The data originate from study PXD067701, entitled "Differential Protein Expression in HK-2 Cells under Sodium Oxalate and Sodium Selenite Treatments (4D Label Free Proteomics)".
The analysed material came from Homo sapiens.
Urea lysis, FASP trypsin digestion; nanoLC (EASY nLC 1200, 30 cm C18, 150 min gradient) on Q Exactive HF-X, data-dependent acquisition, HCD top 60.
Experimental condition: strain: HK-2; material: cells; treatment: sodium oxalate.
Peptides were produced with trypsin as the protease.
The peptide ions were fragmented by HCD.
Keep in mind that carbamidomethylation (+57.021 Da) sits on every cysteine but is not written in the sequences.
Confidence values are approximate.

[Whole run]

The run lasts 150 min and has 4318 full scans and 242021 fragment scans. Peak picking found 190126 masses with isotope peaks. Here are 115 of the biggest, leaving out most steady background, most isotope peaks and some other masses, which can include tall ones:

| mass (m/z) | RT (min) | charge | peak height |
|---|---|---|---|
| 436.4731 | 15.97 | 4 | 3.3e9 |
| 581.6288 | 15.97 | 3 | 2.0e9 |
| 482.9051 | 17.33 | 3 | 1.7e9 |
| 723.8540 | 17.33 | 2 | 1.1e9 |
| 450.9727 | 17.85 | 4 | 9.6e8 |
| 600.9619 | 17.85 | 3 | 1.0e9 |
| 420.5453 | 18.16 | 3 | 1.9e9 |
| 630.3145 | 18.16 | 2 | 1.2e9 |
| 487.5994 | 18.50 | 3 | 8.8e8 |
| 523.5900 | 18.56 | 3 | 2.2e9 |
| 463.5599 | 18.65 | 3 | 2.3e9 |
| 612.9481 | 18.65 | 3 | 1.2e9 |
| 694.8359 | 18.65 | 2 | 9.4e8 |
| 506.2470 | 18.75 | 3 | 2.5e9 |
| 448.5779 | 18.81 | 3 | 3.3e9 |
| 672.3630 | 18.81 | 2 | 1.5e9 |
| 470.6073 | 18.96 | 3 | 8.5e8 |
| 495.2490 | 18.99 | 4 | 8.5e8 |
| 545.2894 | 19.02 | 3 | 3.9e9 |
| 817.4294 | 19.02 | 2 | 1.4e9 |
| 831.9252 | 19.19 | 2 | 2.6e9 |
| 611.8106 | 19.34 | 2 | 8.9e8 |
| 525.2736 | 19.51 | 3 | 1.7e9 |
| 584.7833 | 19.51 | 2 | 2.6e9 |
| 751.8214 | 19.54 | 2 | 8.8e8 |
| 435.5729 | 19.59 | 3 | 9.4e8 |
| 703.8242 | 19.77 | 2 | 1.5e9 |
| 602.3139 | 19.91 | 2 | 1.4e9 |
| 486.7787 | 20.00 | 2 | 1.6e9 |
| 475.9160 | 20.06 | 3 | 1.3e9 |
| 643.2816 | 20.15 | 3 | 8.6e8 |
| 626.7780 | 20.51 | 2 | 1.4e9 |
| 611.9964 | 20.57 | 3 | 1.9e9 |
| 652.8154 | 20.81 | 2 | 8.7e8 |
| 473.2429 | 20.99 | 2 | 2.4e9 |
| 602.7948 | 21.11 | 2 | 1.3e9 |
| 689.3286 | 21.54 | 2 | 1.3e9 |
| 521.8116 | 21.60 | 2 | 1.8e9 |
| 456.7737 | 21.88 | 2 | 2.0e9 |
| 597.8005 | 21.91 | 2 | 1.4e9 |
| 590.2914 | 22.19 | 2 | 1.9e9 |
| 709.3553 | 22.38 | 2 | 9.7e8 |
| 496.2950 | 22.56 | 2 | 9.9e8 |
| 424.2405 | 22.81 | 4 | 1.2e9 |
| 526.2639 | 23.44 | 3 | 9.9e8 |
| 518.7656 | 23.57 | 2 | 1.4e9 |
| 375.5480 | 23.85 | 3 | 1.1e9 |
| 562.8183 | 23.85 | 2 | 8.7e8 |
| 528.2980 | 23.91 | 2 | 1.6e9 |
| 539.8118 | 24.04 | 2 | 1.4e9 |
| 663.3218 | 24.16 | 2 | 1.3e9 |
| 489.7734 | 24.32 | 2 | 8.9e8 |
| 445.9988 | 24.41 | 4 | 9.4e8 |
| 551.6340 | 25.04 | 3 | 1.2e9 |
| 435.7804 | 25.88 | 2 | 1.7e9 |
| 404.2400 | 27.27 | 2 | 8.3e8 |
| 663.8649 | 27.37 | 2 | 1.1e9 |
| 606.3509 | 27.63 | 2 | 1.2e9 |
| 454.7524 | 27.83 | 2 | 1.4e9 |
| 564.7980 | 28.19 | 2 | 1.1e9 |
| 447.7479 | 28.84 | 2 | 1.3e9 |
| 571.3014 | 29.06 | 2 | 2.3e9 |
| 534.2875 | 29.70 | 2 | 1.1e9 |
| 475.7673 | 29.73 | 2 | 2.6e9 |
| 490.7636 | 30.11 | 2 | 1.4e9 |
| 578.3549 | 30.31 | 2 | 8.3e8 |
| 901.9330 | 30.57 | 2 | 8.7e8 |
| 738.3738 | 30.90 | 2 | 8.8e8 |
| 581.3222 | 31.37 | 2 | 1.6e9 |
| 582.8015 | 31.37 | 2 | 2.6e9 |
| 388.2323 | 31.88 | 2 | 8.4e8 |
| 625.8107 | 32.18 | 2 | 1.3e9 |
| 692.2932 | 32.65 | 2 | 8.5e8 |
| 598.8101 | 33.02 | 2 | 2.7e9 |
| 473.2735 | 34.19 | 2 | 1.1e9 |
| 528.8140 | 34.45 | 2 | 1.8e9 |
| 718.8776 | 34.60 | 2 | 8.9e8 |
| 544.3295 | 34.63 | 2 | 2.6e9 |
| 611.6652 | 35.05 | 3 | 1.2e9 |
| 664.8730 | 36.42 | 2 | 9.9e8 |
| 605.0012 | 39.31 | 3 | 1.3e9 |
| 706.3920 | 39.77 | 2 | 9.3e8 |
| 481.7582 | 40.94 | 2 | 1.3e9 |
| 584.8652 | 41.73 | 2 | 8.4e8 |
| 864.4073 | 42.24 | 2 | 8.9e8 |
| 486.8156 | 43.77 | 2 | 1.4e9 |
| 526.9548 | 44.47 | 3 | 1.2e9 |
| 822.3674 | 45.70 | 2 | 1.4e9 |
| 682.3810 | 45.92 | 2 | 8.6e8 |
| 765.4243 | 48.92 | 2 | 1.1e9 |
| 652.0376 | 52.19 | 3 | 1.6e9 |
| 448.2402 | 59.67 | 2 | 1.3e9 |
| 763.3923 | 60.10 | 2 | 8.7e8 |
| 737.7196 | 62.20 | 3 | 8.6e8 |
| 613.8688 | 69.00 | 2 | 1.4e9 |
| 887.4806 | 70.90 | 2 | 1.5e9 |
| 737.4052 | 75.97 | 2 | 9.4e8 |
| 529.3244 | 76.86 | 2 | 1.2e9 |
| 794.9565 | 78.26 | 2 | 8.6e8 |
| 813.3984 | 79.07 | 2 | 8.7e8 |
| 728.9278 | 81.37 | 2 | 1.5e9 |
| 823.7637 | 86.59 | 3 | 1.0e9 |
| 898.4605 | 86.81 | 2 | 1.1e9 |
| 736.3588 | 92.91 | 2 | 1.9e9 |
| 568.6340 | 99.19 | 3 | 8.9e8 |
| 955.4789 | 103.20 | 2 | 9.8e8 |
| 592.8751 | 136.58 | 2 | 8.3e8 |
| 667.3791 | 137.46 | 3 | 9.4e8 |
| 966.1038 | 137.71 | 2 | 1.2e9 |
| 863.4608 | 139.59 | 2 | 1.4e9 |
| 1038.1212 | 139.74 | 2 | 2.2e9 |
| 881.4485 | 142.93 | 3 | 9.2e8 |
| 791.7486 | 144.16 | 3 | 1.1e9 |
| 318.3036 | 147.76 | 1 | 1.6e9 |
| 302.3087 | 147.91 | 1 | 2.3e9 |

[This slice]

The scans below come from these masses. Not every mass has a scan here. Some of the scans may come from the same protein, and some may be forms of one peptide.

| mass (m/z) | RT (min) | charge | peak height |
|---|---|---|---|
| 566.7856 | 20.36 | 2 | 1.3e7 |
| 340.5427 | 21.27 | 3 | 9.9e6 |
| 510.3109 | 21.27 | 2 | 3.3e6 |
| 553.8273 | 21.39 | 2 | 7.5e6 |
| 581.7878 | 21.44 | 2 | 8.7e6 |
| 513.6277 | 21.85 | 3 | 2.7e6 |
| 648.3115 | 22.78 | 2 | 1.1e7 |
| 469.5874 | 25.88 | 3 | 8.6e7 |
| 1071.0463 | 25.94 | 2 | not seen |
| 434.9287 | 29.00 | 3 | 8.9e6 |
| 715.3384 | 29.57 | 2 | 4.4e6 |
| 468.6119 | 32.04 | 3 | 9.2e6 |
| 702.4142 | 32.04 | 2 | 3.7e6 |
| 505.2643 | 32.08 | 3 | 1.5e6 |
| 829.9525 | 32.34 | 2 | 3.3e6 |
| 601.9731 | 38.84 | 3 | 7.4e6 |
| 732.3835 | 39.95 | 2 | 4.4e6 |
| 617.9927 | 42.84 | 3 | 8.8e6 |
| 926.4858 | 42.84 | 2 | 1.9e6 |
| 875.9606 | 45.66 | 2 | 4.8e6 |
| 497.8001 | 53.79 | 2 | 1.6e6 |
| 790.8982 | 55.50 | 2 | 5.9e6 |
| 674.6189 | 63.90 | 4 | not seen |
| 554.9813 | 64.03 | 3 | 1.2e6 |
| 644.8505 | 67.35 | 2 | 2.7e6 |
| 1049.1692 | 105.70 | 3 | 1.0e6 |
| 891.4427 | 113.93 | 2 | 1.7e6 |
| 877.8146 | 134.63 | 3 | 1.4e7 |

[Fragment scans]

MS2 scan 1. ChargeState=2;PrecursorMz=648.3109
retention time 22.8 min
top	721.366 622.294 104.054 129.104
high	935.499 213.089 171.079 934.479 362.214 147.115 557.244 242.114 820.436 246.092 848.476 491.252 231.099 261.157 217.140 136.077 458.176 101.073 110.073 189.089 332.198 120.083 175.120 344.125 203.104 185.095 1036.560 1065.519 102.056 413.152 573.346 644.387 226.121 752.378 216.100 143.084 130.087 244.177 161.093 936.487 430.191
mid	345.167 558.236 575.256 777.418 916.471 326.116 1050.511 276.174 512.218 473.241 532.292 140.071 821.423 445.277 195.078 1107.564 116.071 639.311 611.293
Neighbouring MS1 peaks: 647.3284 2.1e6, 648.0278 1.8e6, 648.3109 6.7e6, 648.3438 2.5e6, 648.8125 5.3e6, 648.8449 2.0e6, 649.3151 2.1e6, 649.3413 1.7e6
Ion assignments: {"y6": 721.366, "y5": 622.294, "imm. M": 104.054, "y1-H2O": 129.104, "b2-H2O": 213.089, "y8": 934.479, "y1": 147.115, "b5-H2O": 557.244, "y7": 820.436, "internal-MN": 246.092, "y4": 491.252, "b2": 231.099, "y2": 261.157, "b4-H2O": 458.176, "a2": 203.104, "y9": 1065.519, "a1": 102.056, "internal-TN": 216.100, "y1-NH3": 130.087, "b5": 575.256, "y8-H2O": 916.471, "y4-H2O": 473.241}
Hits:
#1 ETMNVVMETNK | 0.99
Source protein: Nucleoprotein TPR (TPR, P12270)

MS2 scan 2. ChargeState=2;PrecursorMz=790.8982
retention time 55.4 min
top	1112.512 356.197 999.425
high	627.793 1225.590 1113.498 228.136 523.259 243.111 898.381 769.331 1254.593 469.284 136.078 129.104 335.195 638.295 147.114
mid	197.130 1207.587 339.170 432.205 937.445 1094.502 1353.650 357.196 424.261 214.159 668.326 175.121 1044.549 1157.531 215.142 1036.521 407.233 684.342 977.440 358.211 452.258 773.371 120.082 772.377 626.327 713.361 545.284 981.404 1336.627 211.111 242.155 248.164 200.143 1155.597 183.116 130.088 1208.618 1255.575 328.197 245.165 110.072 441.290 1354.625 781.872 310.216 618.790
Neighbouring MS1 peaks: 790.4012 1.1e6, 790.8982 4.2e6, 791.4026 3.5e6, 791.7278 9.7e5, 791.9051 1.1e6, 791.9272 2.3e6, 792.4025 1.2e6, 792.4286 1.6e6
Ion assignments: {"y10": 1112.512, "b3": 356.197, "y9": 999.425, "y11": 1225.590, "b2": 228.136, "y5": 523.259, "internal-NQ": 243.111, "y8": 898.381, "y7": 769.331, "b4": 469.284, "y1-H2O": 129.104, "y3": 335.195, "y6": 638.295, "y1": 147.114, "internal-LT-H2O": 197.130, "y11-H2O": 1207.587, "b3-NH3": 339.170, "y10-H2O": 1094.502, "y12": 1353.650, "internal-QI-CO": 214.159, "y12-H2O 2+": 668.326, "internal-LT": 215.142, "b4-NH3": 452.258, "y9-H2O": 981.404, "y12-NH3": 1336.627, "b2-NH3": 211.111, "internal-QI": 242.155, "y2": 248.164, "a2": 200.143, "y1-NH3": 130.088, "a3": 328.197, "a4": 441.290}
Hits:
#1 INQILTEMDGMSTK | 0.99
Source protein: Transitional endoplasmic reticulum ATPase (VCP, P55072)

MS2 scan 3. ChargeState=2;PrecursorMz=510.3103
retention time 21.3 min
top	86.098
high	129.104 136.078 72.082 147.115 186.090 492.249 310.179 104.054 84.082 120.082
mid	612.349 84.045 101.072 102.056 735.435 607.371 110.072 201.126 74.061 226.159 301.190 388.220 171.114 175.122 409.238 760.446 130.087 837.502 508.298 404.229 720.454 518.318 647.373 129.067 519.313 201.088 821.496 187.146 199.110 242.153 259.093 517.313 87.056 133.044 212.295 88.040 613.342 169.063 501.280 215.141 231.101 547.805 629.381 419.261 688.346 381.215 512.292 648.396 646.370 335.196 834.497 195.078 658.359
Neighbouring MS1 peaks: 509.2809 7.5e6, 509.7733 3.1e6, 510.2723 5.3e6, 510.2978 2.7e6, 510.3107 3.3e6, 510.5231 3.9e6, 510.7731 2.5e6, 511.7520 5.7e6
Ion assignments: {"imm. L/I": 86.098, "imm. V": 72.082, "y5": 607.371, "imm. H": 110.072, "a1": 74.061, "a2": 171.114, "y1": 175.122, "y3": 409.238, "y4": 508.298, "y6": 720.454, "y7": 821.496, "b2": 199.110}
Hits:
#1 TPTLVVPHR | 0.85
#2 something unlisted | 0.15
Source protein: Nucleoprotein TPR (TPR, P12270)

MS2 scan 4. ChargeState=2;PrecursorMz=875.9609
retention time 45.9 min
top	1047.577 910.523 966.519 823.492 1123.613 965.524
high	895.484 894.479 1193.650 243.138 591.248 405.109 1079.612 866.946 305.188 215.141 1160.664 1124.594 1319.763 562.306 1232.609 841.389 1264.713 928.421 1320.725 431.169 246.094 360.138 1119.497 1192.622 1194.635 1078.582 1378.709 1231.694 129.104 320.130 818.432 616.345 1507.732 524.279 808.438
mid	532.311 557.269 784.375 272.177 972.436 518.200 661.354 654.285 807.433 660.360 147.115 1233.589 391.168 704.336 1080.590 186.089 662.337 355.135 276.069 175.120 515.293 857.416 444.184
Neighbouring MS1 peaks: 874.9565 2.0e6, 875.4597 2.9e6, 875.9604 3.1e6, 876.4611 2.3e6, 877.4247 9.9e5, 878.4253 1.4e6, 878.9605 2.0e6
Ion assignments: {"y10": 1047.577, "y9": 910.523, "y8": 823.492, "b6": 591.248, "precursor-H2O 2+": 866.946, "y11": 1160.664, "b8": 841.389, "b9": 928.421, "y12": 1231.694, "b3": 320.130, "y16 2+": 818.432, "y12 2+": 616.345, "y10 2+": 524.279, "y2": 272.177, "b4": 391.168, "b7": 704.336, "b13 2+": 662.337, "y1": 175.120, "y10-H2O 2+": 515.293}
Hits:
#1 DGFAEAIHSPQVAGVPR | 0.99
Source protein: Nucleoprotein TPR (TPR, P12270)

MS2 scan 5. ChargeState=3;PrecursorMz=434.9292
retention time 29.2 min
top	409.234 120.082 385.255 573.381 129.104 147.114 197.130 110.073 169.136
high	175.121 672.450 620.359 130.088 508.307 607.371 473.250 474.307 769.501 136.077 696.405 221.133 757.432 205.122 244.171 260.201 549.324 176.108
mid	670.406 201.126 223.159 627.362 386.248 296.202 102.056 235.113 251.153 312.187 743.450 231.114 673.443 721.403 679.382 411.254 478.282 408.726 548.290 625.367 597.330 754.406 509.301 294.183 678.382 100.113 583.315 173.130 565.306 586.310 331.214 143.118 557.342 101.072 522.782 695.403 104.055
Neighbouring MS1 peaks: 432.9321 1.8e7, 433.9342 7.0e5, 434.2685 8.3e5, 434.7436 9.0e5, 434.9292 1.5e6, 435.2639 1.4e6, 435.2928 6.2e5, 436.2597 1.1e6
Against scan 3, the neutral mass is about 283.16 Da heavier. Shared peaks include that scan's y1, y3, y4 and y5.
Ion assignments: {"y3": 409.234, "b2": 197.130, "imm. H": 110.073, "a2": 169.136, "y1": 175.121, "y4": 508.307, "y5": 607.371, "b7": 696.405, "y3 2+": 205.122, "internal-VVP": 296.202, "y2": 312.187, "y7 2+": 411.254, "internal-PSTPTL": 597.330, "b7-H2O": 678.382, "b6": 583.315, "b6-H2O": 565.306}
Hits:
#1 VPSTPTLVVPHR | 0.99
Source protein: Nucleoprotein TPR (TPR, P12270)

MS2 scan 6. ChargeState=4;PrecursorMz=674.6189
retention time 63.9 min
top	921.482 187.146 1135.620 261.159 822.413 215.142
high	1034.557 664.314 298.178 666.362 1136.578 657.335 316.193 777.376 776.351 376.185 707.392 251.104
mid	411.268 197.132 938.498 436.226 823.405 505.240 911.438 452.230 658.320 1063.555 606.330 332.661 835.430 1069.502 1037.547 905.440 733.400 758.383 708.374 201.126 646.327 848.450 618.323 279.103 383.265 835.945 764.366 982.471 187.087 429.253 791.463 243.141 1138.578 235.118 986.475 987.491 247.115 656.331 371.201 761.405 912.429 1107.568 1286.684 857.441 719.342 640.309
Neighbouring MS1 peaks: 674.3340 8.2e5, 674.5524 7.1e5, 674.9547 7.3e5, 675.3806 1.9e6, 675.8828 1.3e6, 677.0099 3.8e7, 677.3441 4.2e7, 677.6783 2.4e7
Ion assignments: {"b6": 657.335, "y14-NH3 2+": 733.400, "b7": 758.383, "y2-NH3": 201.126, "y8": 848.450, "y7": 761.405, "y12": 1286.684, "b8": 857.441, "b6-NH3": 640.309}
Hits:
#1 RPSTSQTVSTPAPVPVIESTEAIEAK | 0.60
#2 something unlisted | 0.40
Source protein: Nucleoprotein TPR (TPR, P12270), if the peptide is right

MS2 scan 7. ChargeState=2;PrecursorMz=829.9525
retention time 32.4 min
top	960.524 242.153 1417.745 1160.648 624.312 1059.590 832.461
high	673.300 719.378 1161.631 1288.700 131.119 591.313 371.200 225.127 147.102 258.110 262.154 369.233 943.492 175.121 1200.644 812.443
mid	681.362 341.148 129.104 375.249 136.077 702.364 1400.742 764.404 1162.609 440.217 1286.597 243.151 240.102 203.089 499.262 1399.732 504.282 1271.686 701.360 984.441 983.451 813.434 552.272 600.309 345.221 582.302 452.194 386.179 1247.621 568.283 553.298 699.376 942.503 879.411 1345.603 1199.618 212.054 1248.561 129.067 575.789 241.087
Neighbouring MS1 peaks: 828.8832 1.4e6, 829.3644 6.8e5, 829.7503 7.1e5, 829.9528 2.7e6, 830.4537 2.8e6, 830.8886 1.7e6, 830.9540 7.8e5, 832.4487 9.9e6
Ion assignments: {"y8": 960.524, "b2": 242.153, "y12": 1417.745, "y10": 1160.648, "y9": 1059.590, "y7": 832.461, "y6": 719.378, "y11": 1288.700, "y5": 591.313, "b3": 371.200, "b2-NH3": 225.127, "internal-QE": 258.110, "y2": 262.154, "y8-NH3": 943.492, "y1": 175.121, "b6-H2O": 681.362, "y12-H2O 13C": 1400.742, "y13-H2O 2+": 764.404, "internal-QE-H2O": 240.102, "b4": 499.262, "y12-H2O": 1399.732, "y4": 504.282, "y11-NH3": 1271.686, "y6-H2O": 701.360, "b5": 600.309, "b5-H2O": 582.302, "b6": 699.376, "y8-H2O": 942.503}
Hits:
#1 LQEQTVQLQSELSR | 0.99
Source protein: Nucleoprotein TPR (TPR, P12270)

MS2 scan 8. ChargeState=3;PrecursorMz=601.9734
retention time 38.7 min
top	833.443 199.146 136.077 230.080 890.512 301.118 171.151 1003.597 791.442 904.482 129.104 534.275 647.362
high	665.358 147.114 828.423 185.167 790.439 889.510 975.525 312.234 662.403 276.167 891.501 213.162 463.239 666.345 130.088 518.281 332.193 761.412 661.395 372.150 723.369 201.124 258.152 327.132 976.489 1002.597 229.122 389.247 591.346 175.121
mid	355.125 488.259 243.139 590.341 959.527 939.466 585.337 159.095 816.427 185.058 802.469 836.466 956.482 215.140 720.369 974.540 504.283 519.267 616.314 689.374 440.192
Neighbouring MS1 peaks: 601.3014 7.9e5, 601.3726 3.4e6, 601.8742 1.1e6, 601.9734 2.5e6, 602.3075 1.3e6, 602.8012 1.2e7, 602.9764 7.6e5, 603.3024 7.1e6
Ion assignments: {"imm. Y": 136.077, "y1-H2O": 129.104, "y5": 665.358, "y1": 147.114, "y6": 828.423, "b2": 276.167, "y1-NH3": 130.088, "y4": 518.281, "y2-H2O": 258.152, "b8": 976.489, "y3": 389.247, "y7-NH3": 939.466, "y7": 956.482, "b6": 720.369, "b4": 504.283}
Hits:
#1 FKVESEQQYFEIEK | 0.99
Source protein: Nucleoprotein TPR (TPR, P12270)

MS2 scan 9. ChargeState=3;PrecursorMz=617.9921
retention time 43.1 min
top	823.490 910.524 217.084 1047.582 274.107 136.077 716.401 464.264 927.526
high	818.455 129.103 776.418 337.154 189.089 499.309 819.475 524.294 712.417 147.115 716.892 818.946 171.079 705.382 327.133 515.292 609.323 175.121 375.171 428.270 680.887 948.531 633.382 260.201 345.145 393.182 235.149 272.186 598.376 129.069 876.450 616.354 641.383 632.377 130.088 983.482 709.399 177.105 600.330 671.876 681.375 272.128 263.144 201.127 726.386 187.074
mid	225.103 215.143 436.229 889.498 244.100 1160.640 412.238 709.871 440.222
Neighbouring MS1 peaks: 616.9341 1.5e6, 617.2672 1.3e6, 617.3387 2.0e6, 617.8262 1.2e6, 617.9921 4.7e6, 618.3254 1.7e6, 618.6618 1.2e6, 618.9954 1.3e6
Against scan 4, this peptide measures about 101.05 Da heavier. The peaks in common include that scan's y1, y8, y9, y10 and y12 2+.
Ion assignments: {"y8": 823.490, "y9": 910.524, "b2": 217.084, "y10": 1047.582, "b3": 274.107, "y14 2+": 716.401, "y16 2+": 818.455, "a2": 189.089, "y5": 499.309, "y10 2+": 524.294, "y10-H2O 2+": 515.292, "y1": 175.121, "y4": 428.270, "y13 2+": 680.887, "y6": 598.376, "y12 2+": 616.354, "y7-NH3": 709.399, "y13-H2O 2+": 671.876, "internal-AEA": 272.128}
Hits:
#1 TDGFAEAIHSPQVAGVPR | 0.99
Source protein: Nucleoprotein TPR (TPR, P12270)

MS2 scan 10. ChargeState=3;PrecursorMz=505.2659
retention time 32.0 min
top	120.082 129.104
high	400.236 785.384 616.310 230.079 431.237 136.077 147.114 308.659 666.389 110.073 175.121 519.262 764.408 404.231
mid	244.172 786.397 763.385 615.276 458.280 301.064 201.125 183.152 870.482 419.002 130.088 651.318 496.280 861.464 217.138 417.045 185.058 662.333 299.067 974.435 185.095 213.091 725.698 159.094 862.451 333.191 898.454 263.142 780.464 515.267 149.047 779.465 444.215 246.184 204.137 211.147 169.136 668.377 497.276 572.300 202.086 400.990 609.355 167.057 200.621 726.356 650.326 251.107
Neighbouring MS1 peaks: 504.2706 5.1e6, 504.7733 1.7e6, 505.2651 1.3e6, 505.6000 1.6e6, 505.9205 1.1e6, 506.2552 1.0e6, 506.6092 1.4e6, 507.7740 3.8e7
Ion assignments: {"b7": 785.384, "y6": 616.310, "y6 2+": 308.659, "y1": 175.121, "y5": 519.262, "y4": 404.231, "y8": 786.397, "b5": 615.276, "y3": 333.191, "b8": 898.454}
Hits:
#1 DREVDIGIPDATGR | 0.99
Source protein: Transitional endoplasmic reticulum ATPase (VCP, P55072)

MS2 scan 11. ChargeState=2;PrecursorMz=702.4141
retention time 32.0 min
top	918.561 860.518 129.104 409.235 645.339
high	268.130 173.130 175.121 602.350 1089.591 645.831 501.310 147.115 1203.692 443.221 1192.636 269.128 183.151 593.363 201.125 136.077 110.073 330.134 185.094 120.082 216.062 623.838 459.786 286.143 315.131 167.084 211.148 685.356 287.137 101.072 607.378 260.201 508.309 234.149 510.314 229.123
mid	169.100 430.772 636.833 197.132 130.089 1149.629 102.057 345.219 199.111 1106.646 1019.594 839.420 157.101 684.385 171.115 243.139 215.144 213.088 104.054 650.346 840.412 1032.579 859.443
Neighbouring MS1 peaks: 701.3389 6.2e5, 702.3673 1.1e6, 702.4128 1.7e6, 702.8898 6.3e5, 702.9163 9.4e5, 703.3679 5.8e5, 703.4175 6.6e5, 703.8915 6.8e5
Against scan 5, the neutral mass is about 101.05 Da heavier. The peaks in common include that scan's y1, y3, y4 and y5.
Ion assignments: {"y8": 918.561, "y3": 409.235, "internal-PST-H2O": 268.130, "a2": 173.130, "y1": 175.121, "y11 2+": 602.350, "y9-H2O 2+": 501.310, "y11": 1203.692, "b2": 201.125, "imm. H": 110.073, "y8 2+": 459.786, "internal-PST": 286.143, "y5": 607.378, "y4": 508.309, "y9 2+": 510.314, "y10": 1106.646, "y9": 1019.594}
Hits:
#1 TVPSTPTLVVPHR | 0.99
Source protein: Nucleoprotein TPR (TPR, P12270)

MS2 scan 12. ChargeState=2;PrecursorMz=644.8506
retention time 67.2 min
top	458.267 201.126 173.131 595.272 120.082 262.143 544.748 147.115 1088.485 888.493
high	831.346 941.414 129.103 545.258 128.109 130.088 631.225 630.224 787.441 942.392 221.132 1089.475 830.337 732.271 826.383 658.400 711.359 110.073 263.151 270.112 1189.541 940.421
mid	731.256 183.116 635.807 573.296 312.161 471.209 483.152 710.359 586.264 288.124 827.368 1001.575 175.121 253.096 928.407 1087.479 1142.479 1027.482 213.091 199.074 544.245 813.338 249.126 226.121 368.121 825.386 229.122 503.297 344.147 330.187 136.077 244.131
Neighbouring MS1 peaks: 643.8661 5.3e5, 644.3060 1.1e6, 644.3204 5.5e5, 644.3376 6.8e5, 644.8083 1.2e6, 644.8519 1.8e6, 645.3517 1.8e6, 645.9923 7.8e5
Ion assignments: {"y7": 888.493, "y6": 787.441, "y5": 658.400, "b3-H2O": 270.112, "b3": 288.124, "y8": 1001.575, "y1": 175.121, "b2-H2O": 199.074}
Hits:
#1 ESALTELEQLR | 0.90
Source protein: Nucleoprotein TPR (TPR, P12270)

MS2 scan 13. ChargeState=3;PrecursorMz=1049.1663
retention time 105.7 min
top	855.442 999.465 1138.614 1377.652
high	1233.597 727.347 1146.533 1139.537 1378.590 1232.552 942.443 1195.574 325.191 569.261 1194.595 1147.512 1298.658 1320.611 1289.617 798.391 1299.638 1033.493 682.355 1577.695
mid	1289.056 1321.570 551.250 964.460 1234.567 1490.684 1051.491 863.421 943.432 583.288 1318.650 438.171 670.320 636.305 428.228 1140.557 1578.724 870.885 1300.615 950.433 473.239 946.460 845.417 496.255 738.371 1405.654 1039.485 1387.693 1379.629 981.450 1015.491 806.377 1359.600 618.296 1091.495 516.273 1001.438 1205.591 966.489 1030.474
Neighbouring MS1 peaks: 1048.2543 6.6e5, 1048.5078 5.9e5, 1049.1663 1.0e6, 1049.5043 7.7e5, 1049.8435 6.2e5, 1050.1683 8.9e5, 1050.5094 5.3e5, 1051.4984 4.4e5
Ion assignments: {"y7": 855.442, "y10": 1138.614, "y21 2+": 1232.552, "internal-PNL": 325.191, "b5": 569.261, "y11": 1298.658, "b6": 682.355, "b5-H2O": 551.250, "b9-H2O": 964.460, "y16-NH3 2+": 943.432, "b4-H2O": 438.171, "y7 2+": 428.228, "y4": 516.273}
Hits:
#1 EDPNLISVNNFEDCSLCPSVPIEHGFR | 0.60
#2 something unlisted | 0.40
Source protein: Protein TASOR (TASOR, Q9UK61), if the peptide is right

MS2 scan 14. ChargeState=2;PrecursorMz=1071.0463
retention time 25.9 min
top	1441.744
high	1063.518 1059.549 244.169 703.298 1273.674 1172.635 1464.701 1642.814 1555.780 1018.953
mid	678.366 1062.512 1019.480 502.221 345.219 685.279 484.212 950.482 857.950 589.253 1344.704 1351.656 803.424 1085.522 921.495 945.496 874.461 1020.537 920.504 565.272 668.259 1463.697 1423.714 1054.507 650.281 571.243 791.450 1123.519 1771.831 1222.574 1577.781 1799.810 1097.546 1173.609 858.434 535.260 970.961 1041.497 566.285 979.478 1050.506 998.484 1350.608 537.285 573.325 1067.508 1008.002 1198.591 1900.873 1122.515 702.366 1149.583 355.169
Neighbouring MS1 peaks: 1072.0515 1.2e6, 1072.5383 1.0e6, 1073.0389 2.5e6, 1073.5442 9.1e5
Ion assignments: {"b6": 678.366, "precursor-NH3 2+": 1062.512, "b5": 565.272, "y12": 1463.697, "y5": 650.281, "b7": 791.450, "y4": 535.260, "b10-NH3 2+": 566.285, "y11": 1350.608, "y9": 1122.515}
Hits:
#1 AIQDHLLEVEQSKDQMEK | 0.90
Source protein: Nucleoprotein TPR (TPR, P12270)

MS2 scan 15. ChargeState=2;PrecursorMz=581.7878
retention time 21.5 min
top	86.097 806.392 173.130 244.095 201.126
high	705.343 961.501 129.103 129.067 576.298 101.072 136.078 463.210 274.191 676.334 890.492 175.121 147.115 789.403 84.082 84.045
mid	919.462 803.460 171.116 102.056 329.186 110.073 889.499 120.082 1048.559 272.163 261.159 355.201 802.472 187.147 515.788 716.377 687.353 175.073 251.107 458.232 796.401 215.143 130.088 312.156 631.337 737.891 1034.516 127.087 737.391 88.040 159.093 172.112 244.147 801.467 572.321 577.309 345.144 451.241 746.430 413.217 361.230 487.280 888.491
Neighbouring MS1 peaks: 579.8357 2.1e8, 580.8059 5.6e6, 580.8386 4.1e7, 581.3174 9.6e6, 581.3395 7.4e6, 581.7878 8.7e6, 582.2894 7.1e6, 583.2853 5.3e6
Ion assignments: {"imm. L/I": 86.097, "y6": 806.392, "b3": 244.095, "y5": 705.343, "b2": 129.067, "y4": 576.298, "a2": 101.072, "y3": 463.210, "y1": 175.121, "imm. E-H2O": 84.045, "imm. E": 102.056, "b5": 458.232, "imm. D": 88.040, "y7-H2O 2+": 451.241}
Hits:
#1 GADLTEICQR | 0.99
Source protein: Transitional endoplasmic reticulum ATPase (VCP, P55072)

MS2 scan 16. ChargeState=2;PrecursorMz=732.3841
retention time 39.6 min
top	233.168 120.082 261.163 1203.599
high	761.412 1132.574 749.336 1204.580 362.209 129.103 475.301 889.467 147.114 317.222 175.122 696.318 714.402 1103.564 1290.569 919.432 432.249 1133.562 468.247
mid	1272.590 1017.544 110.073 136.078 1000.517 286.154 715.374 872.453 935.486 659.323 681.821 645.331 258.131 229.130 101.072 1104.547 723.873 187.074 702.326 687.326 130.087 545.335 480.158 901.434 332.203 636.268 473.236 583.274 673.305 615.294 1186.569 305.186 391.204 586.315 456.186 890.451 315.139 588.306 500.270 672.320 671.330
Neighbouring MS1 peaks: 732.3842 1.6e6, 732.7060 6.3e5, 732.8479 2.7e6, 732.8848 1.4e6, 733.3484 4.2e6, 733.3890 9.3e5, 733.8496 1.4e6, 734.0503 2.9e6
Ion assignments: {"a2": 233.168, "imm. F": 120.082, "b2": 261.163, "y11": 1203.599, "y7": 761.412, "y1-H2O": 129.103, "y8": 889.467, "y1": 147.114, "y3": 317.222, "b8": 919.432, "y4": 432.249, "y8-NH3": 872.453, "imm. Q": 101.072, "precursor-NH3 2+": 723.873, "internal-AD": 187.074, "y1-NH3": 130.087, "y5": 545.335, "b3": 332.203, "y11-NH3": 1186.569}
Hits:
#1 FLADQQSEIDGLK | 0.99
Source protein: Nucleoprotein TPR (TPR, P12270)

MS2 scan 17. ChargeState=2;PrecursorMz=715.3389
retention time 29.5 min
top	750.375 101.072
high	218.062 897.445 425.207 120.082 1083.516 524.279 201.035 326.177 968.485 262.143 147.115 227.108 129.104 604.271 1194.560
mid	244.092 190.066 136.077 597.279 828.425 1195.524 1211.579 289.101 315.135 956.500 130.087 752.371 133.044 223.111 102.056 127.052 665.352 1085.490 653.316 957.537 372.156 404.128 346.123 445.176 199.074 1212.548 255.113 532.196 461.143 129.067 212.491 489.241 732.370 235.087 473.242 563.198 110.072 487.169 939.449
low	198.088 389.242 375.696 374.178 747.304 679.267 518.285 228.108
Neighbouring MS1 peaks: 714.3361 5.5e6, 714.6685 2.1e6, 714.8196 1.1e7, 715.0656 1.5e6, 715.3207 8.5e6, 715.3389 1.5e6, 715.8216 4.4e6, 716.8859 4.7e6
Compared with scan 8, this peptide measures about 374.24 Da lighter. Recurring here: scan 8's y1, y3, y4, y5 and y6.
Ion assignments: {"imm. Q": 101.072, "imm. F": 120.082, "y1": 147.115, "y1-H2O": 129.104, "imm. Y": 136.077, "y6": 828.425, "y1-NH3": 130.087, "a1": 102.056, "y5": 665.352, "b3": 346.123, "b2-H2O": 199.074, "y7-NH3": 939.449, "y3": 389.242, "b6-H2O": 747.304, "y4": 518.285}
Hits:
#1 ESEQQYFEIEK | 0.90
Source protein: Nucleoprotein TPR (TPR, P12270)

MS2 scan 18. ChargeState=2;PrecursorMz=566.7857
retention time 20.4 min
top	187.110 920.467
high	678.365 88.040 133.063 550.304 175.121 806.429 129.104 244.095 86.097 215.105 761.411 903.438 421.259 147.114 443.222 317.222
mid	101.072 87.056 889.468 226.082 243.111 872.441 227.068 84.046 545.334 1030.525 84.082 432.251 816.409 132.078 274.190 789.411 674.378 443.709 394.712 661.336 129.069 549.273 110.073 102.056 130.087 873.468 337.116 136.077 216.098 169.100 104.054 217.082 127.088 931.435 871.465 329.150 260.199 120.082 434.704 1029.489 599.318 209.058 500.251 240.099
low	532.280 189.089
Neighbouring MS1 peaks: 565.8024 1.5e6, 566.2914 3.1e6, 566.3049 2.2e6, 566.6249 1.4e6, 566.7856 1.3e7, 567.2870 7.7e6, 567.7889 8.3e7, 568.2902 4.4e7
Relative to scan 16, the neutral mass is about 331.20 Da lighter. The peaks in common include that scan's y1, y3, y4, y5, y7 and y8.
Ion assignments: {"a1": 88.040, "y1-H2O": 129.104, "b2": 244.095, "imm. L/I": 86.097, "y7": 761.411, "y1": 147.114, "y3": 317.222, "imm. Q": 101.072, "y8": 889.468, "b2-H2O": 226.082, "y8-NH3": 872.441, "b2-NH3": 227.068, "imm. E-H2O": 84.046, "y5": 545.334, "imm. K-NH3": 84.082, "y4": 432.251, "y6": 674.378, "imm. E": 102.056, "y1-NH3": 130.087, "a2": 216.098, "y8-H2O": 871.465, "y2": 260.199}
Hits:
#1 DQQSEIDGLK | 0.99
Source protein: Nucleoprotein TPR (TPR, P12270)

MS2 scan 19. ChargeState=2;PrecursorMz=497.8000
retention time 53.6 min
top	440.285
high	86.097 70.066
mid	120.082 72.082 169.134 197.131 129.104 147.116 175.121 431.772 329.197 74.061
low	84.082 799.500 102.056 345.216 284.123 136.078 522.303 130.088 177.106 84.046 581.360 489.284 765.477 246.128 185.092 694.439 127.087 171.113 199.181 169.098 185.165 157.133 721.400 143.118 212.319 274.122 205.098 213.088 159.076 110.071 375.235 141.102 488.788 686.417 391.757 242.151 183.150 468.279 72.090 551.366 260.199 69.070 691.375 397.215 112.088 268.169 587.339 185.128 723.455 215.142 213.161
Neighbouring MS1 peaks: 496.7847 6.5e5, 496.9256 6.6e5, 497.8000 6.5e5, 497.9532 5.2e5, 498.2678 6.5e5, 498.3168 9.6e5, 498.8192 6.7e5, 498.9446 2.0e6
Ion assignments: {"y8 2+": 440.285, "imm. L/I": 86.097, "imm. P": 70.066, "y1": 175.121, "y8-NH3 2+": 431.772, "y3": 329.197, "b3": 284.123, "y5-NH3": 581.360, "precursor-NH3 2+": 489.284, "y7-NH3": 765.477, "a2": 185.092, "y6-NH3": 694.439, "internal-PA": 169.098, "b2": 213.088, "internal-PA-CO": 141.102, "precursor-H2O 2+": 488.788, "y7 2+": 391.757, "y4-NH3": 468.279, "b4": 397.215, "imm. R-NH3": 112.088}
Hits:
#1 DPALLRPGR | 0.40
#2 DPAILRPGR | 0.40
#3 DPALIRPGR | 0.15
The I/L forms fit the peaks equally well.
Source protein: Transitional endoplasmic reticulum ATPase (VCP, P55072) (or a close relative)

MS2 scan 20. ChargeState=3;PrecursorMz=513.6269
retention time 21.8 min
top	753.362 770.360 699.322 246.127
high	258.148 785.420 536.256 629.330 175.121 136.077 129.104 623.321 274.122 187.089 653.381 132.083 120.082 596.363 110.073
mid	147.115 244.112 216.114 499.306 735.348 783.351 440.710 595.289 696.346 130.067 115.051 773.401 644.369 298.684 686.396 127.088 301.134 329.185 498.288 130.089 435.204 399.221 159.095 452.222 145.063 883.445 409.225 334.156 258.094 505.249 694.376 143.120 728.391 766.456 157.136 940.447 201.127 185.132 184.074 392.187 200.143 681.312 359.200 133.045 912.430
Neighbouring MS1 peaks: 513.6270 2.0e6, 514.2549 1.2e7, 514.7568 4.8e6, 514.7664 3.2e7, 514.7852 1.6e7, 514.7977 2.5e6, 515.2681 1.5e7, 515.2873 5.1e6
Ion assignments: {"y1": 175.121, "y6": 653.381, "y5": 596.363, "imm. H": 110.073, "y4": 499.306, "b7": 773.401, "y5 2+": 298.684, "b5-H2O": 498.288}
Hits:
#1 IHAPPQELGPPVQR | 0.85
#2 something unlisted | 0.15
Source protein: Nucleoprotein TPR (TPR, P12270)

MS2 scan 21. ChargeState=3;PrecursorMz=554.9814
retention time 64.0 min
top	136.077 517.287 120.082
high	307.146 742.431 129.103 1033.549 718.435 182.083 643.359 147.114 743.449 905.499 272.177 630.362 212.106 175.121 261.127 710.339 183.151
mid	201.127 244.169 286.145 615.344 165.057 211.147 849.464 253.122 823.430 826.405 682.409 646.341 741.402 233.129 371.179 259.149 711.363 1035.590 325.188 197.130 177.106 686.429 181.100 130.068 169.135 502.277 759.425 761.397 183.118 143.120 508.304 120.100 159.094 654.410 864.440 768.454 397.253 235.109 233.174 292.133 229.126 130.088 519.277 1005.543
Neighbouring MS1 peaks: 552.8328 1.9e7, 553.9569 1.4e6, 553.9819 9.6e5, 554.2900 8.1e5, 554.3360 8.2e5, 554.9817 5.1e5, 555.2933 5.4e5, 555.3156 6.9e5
Ion assignments: {"imm. Y": 136.077, "y4": 517.287, "imm. F": 120.082, "y2": 307.146, "b6": 742.431, "y1-H2O": 129.103, "b8": 1033.549, "b5": 643.359, "y1": 147.114, "b7": 905.499, "y5": 630.362, "internal-LP-CO": 183.151, "internal-LP": 211.147, "y6-NH3": 741.402, "internal-PIC": 371.179, "y4 2+": 259.149, "y8-NH3 2+": 502.277, "internal-YQ": 292.133, "y1-NH3": 130.088}
Hits:
#1 IFRPEVYQLPICK | 0.99
Source protein: Protein TASOR (TASOR, Q9UK61)

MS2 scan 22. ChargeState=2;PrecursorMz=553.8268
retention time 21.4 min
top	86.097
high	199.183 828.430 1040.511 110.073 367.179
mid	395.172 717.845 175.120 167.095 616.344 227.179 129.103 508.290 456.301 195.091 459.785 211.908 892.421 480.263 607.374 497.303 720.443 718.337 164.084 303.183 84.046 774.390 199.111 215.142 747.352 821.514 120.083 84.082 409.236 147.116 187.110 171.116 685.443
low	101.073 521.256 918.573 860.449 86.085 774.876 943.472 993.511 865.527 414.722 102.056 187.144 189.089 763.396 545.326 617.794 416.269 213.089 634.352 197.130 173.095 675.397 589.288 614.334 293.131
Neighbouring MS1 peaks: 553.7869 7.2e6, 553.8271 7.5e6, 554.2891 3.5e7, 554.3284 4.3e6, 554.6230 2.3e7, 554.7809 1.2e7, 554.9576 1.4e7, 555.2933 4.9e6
Compared with scan 3, the neutral mass is about 87.03 Da heavier. The peaks in common include scan 3's y1, y3, y5 and y7.
Ion assignments: {"imm. L/I": 86.097, "imm. H": 110.073, "y1": 175.120, "y8 2+": 459.785, "y5": 607.374, "y7": 821.514, "y3": 409.236, "y8": 918.573, "b2": 189.089}
Hits:
#1 STPTLVVPHR | 0.80
#2 something unlisted | 0.20
Source protein: Nucleoprotein TPR (TPR, P12270), if the peptide is right

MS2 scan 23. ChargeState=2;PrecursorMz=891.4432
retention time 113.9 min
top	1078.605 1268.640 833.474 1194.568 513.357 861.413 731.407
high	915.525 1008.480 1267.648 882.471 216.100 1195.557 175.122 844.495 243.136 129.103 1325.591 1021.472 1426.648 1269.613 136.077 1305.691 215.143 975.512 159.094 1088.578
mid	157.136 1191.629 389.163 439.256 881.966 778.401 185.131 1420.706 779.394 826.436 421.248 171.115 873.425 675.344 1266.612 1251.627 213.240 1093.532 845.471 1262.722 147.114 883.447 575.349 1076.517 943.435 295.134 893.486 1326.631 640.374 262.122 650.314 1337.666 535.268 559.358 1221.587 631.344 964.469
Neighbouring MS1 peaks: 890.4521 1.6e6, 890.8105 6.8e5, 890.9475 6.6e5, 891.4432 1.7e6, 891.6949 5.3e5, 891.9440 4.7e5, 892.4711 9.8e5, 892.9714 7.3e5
Ion assignments: {"b10": 1194.568, "y8": 861.413, "y9": 1008.480, "y1": 175.122, "b2": 243.136, "y11": 1325.591, "y12": 1426.648, "a2": 215.143, "imm. W": 159.094, "b4-H2O": 439.256, "y6": 675.344}
Hits:
#1 ELLTMWFGESEANVR | 0.99
Source protein: Transitional endoplasmic reticulum ATPase (VCP, P55072)

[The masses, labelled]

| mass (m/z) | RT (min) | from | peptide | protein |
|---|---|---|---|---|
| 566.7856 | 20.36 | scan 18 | DQQSEIDGLK | TPR |
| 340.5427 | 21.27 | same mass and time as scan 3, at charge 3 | TPTLVVPHR | TPR |
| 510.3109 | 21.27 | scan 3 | TPTLVVPHR | TPR |
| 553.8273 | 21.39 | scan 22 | STPTLVVPHR (uncertain) | TPR, if the peptide is right |
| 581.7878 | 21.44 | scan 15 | GADLTEICQR | VCP |
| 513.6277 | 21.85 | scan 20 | IHAPPQELGPPVQR | TPR |
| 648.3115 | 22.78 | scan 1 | ETMNVVMETNK | TPR |
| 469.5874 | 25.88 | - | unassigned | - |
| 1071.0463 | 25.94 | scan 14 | AIQDHLLEVEQSKDQMEK | TPR |
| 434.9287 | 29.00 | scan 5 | VPSTPTLVVPHR | TPR |
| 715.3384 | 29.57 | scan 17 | ESEQQYFEIEK | TPR |
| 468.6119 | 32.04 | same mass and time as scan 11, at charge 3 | TVPSTPTLVVPHR | TPR |
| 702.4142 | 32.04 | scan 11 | TVPSTPTLVVPHR | TPR |
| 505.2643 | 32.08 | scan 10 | DREVDIGIPDATGR | VCP |
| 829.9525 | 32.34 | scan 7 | LQEQTVQLQSELSR | TPR |
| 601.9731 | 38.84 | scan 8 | FKVESEQQYFEIEK | TPR |
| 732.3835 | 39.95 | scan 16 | FLADQQSEIDGLK | TPR |
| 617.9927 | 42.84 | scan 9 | TDGFAEAIHSPQVAGVPR | TPR |
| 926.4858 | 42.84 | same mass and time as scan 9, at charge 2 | TDGFAEAIHSPQVAGVPR | TPR |
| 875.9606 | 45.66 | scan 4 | DGFAEAIHSPQVAGVPR | TPR |
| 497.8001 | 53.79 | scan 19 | DPALLRPGR (I or L uncertain) | VCP (or a close relative) |
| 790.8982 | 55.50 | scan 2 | INQILTEMDGMSTK | VCP |
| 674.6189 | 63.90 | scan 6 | RPSTSQTVSTPAPVPVIESTEAIEAK (uncertain) | TPR, if the peptide is right |
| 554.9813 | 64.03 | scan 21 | IFRPEVYQLPICK | TASOR |
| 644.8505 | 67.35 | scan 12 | ESALTELEQLR | TPR |
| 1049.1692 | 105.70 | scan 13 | EDPNLISVNNFEDCSLCPSVPIEHGFR (uncertain) | TASOR, if the peptide is right |
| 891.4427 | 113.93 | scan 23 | ELLTMWFGESEANVR | VCP |
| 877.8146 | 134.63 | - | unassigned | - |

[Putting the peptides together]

- Scans 1, 3, 4, 5, 7, 8, 9, 11, 12, 14, 16, 17, 18 and 20: 14 peptides of Nucleoprotein TPR (TPR, P12270). These scans cover residues 28-40, 46-59, 323-340, 584-594, 1267-1277, 1514-1527, 2087-2100 and 2133-2163 of its 2363 residues. Scans 6 and 22 may belong here too.
- Scans 2, 10, 15, 19 and 23: 5 peptides of Transitional endoplasmic reticulum ATPase (VCP, P55072). These scans cover residues 364-377, 546-560, 601-614, 630-638 and 684-693 of its 806 residues. 1 of the peptides could also come from a close relative.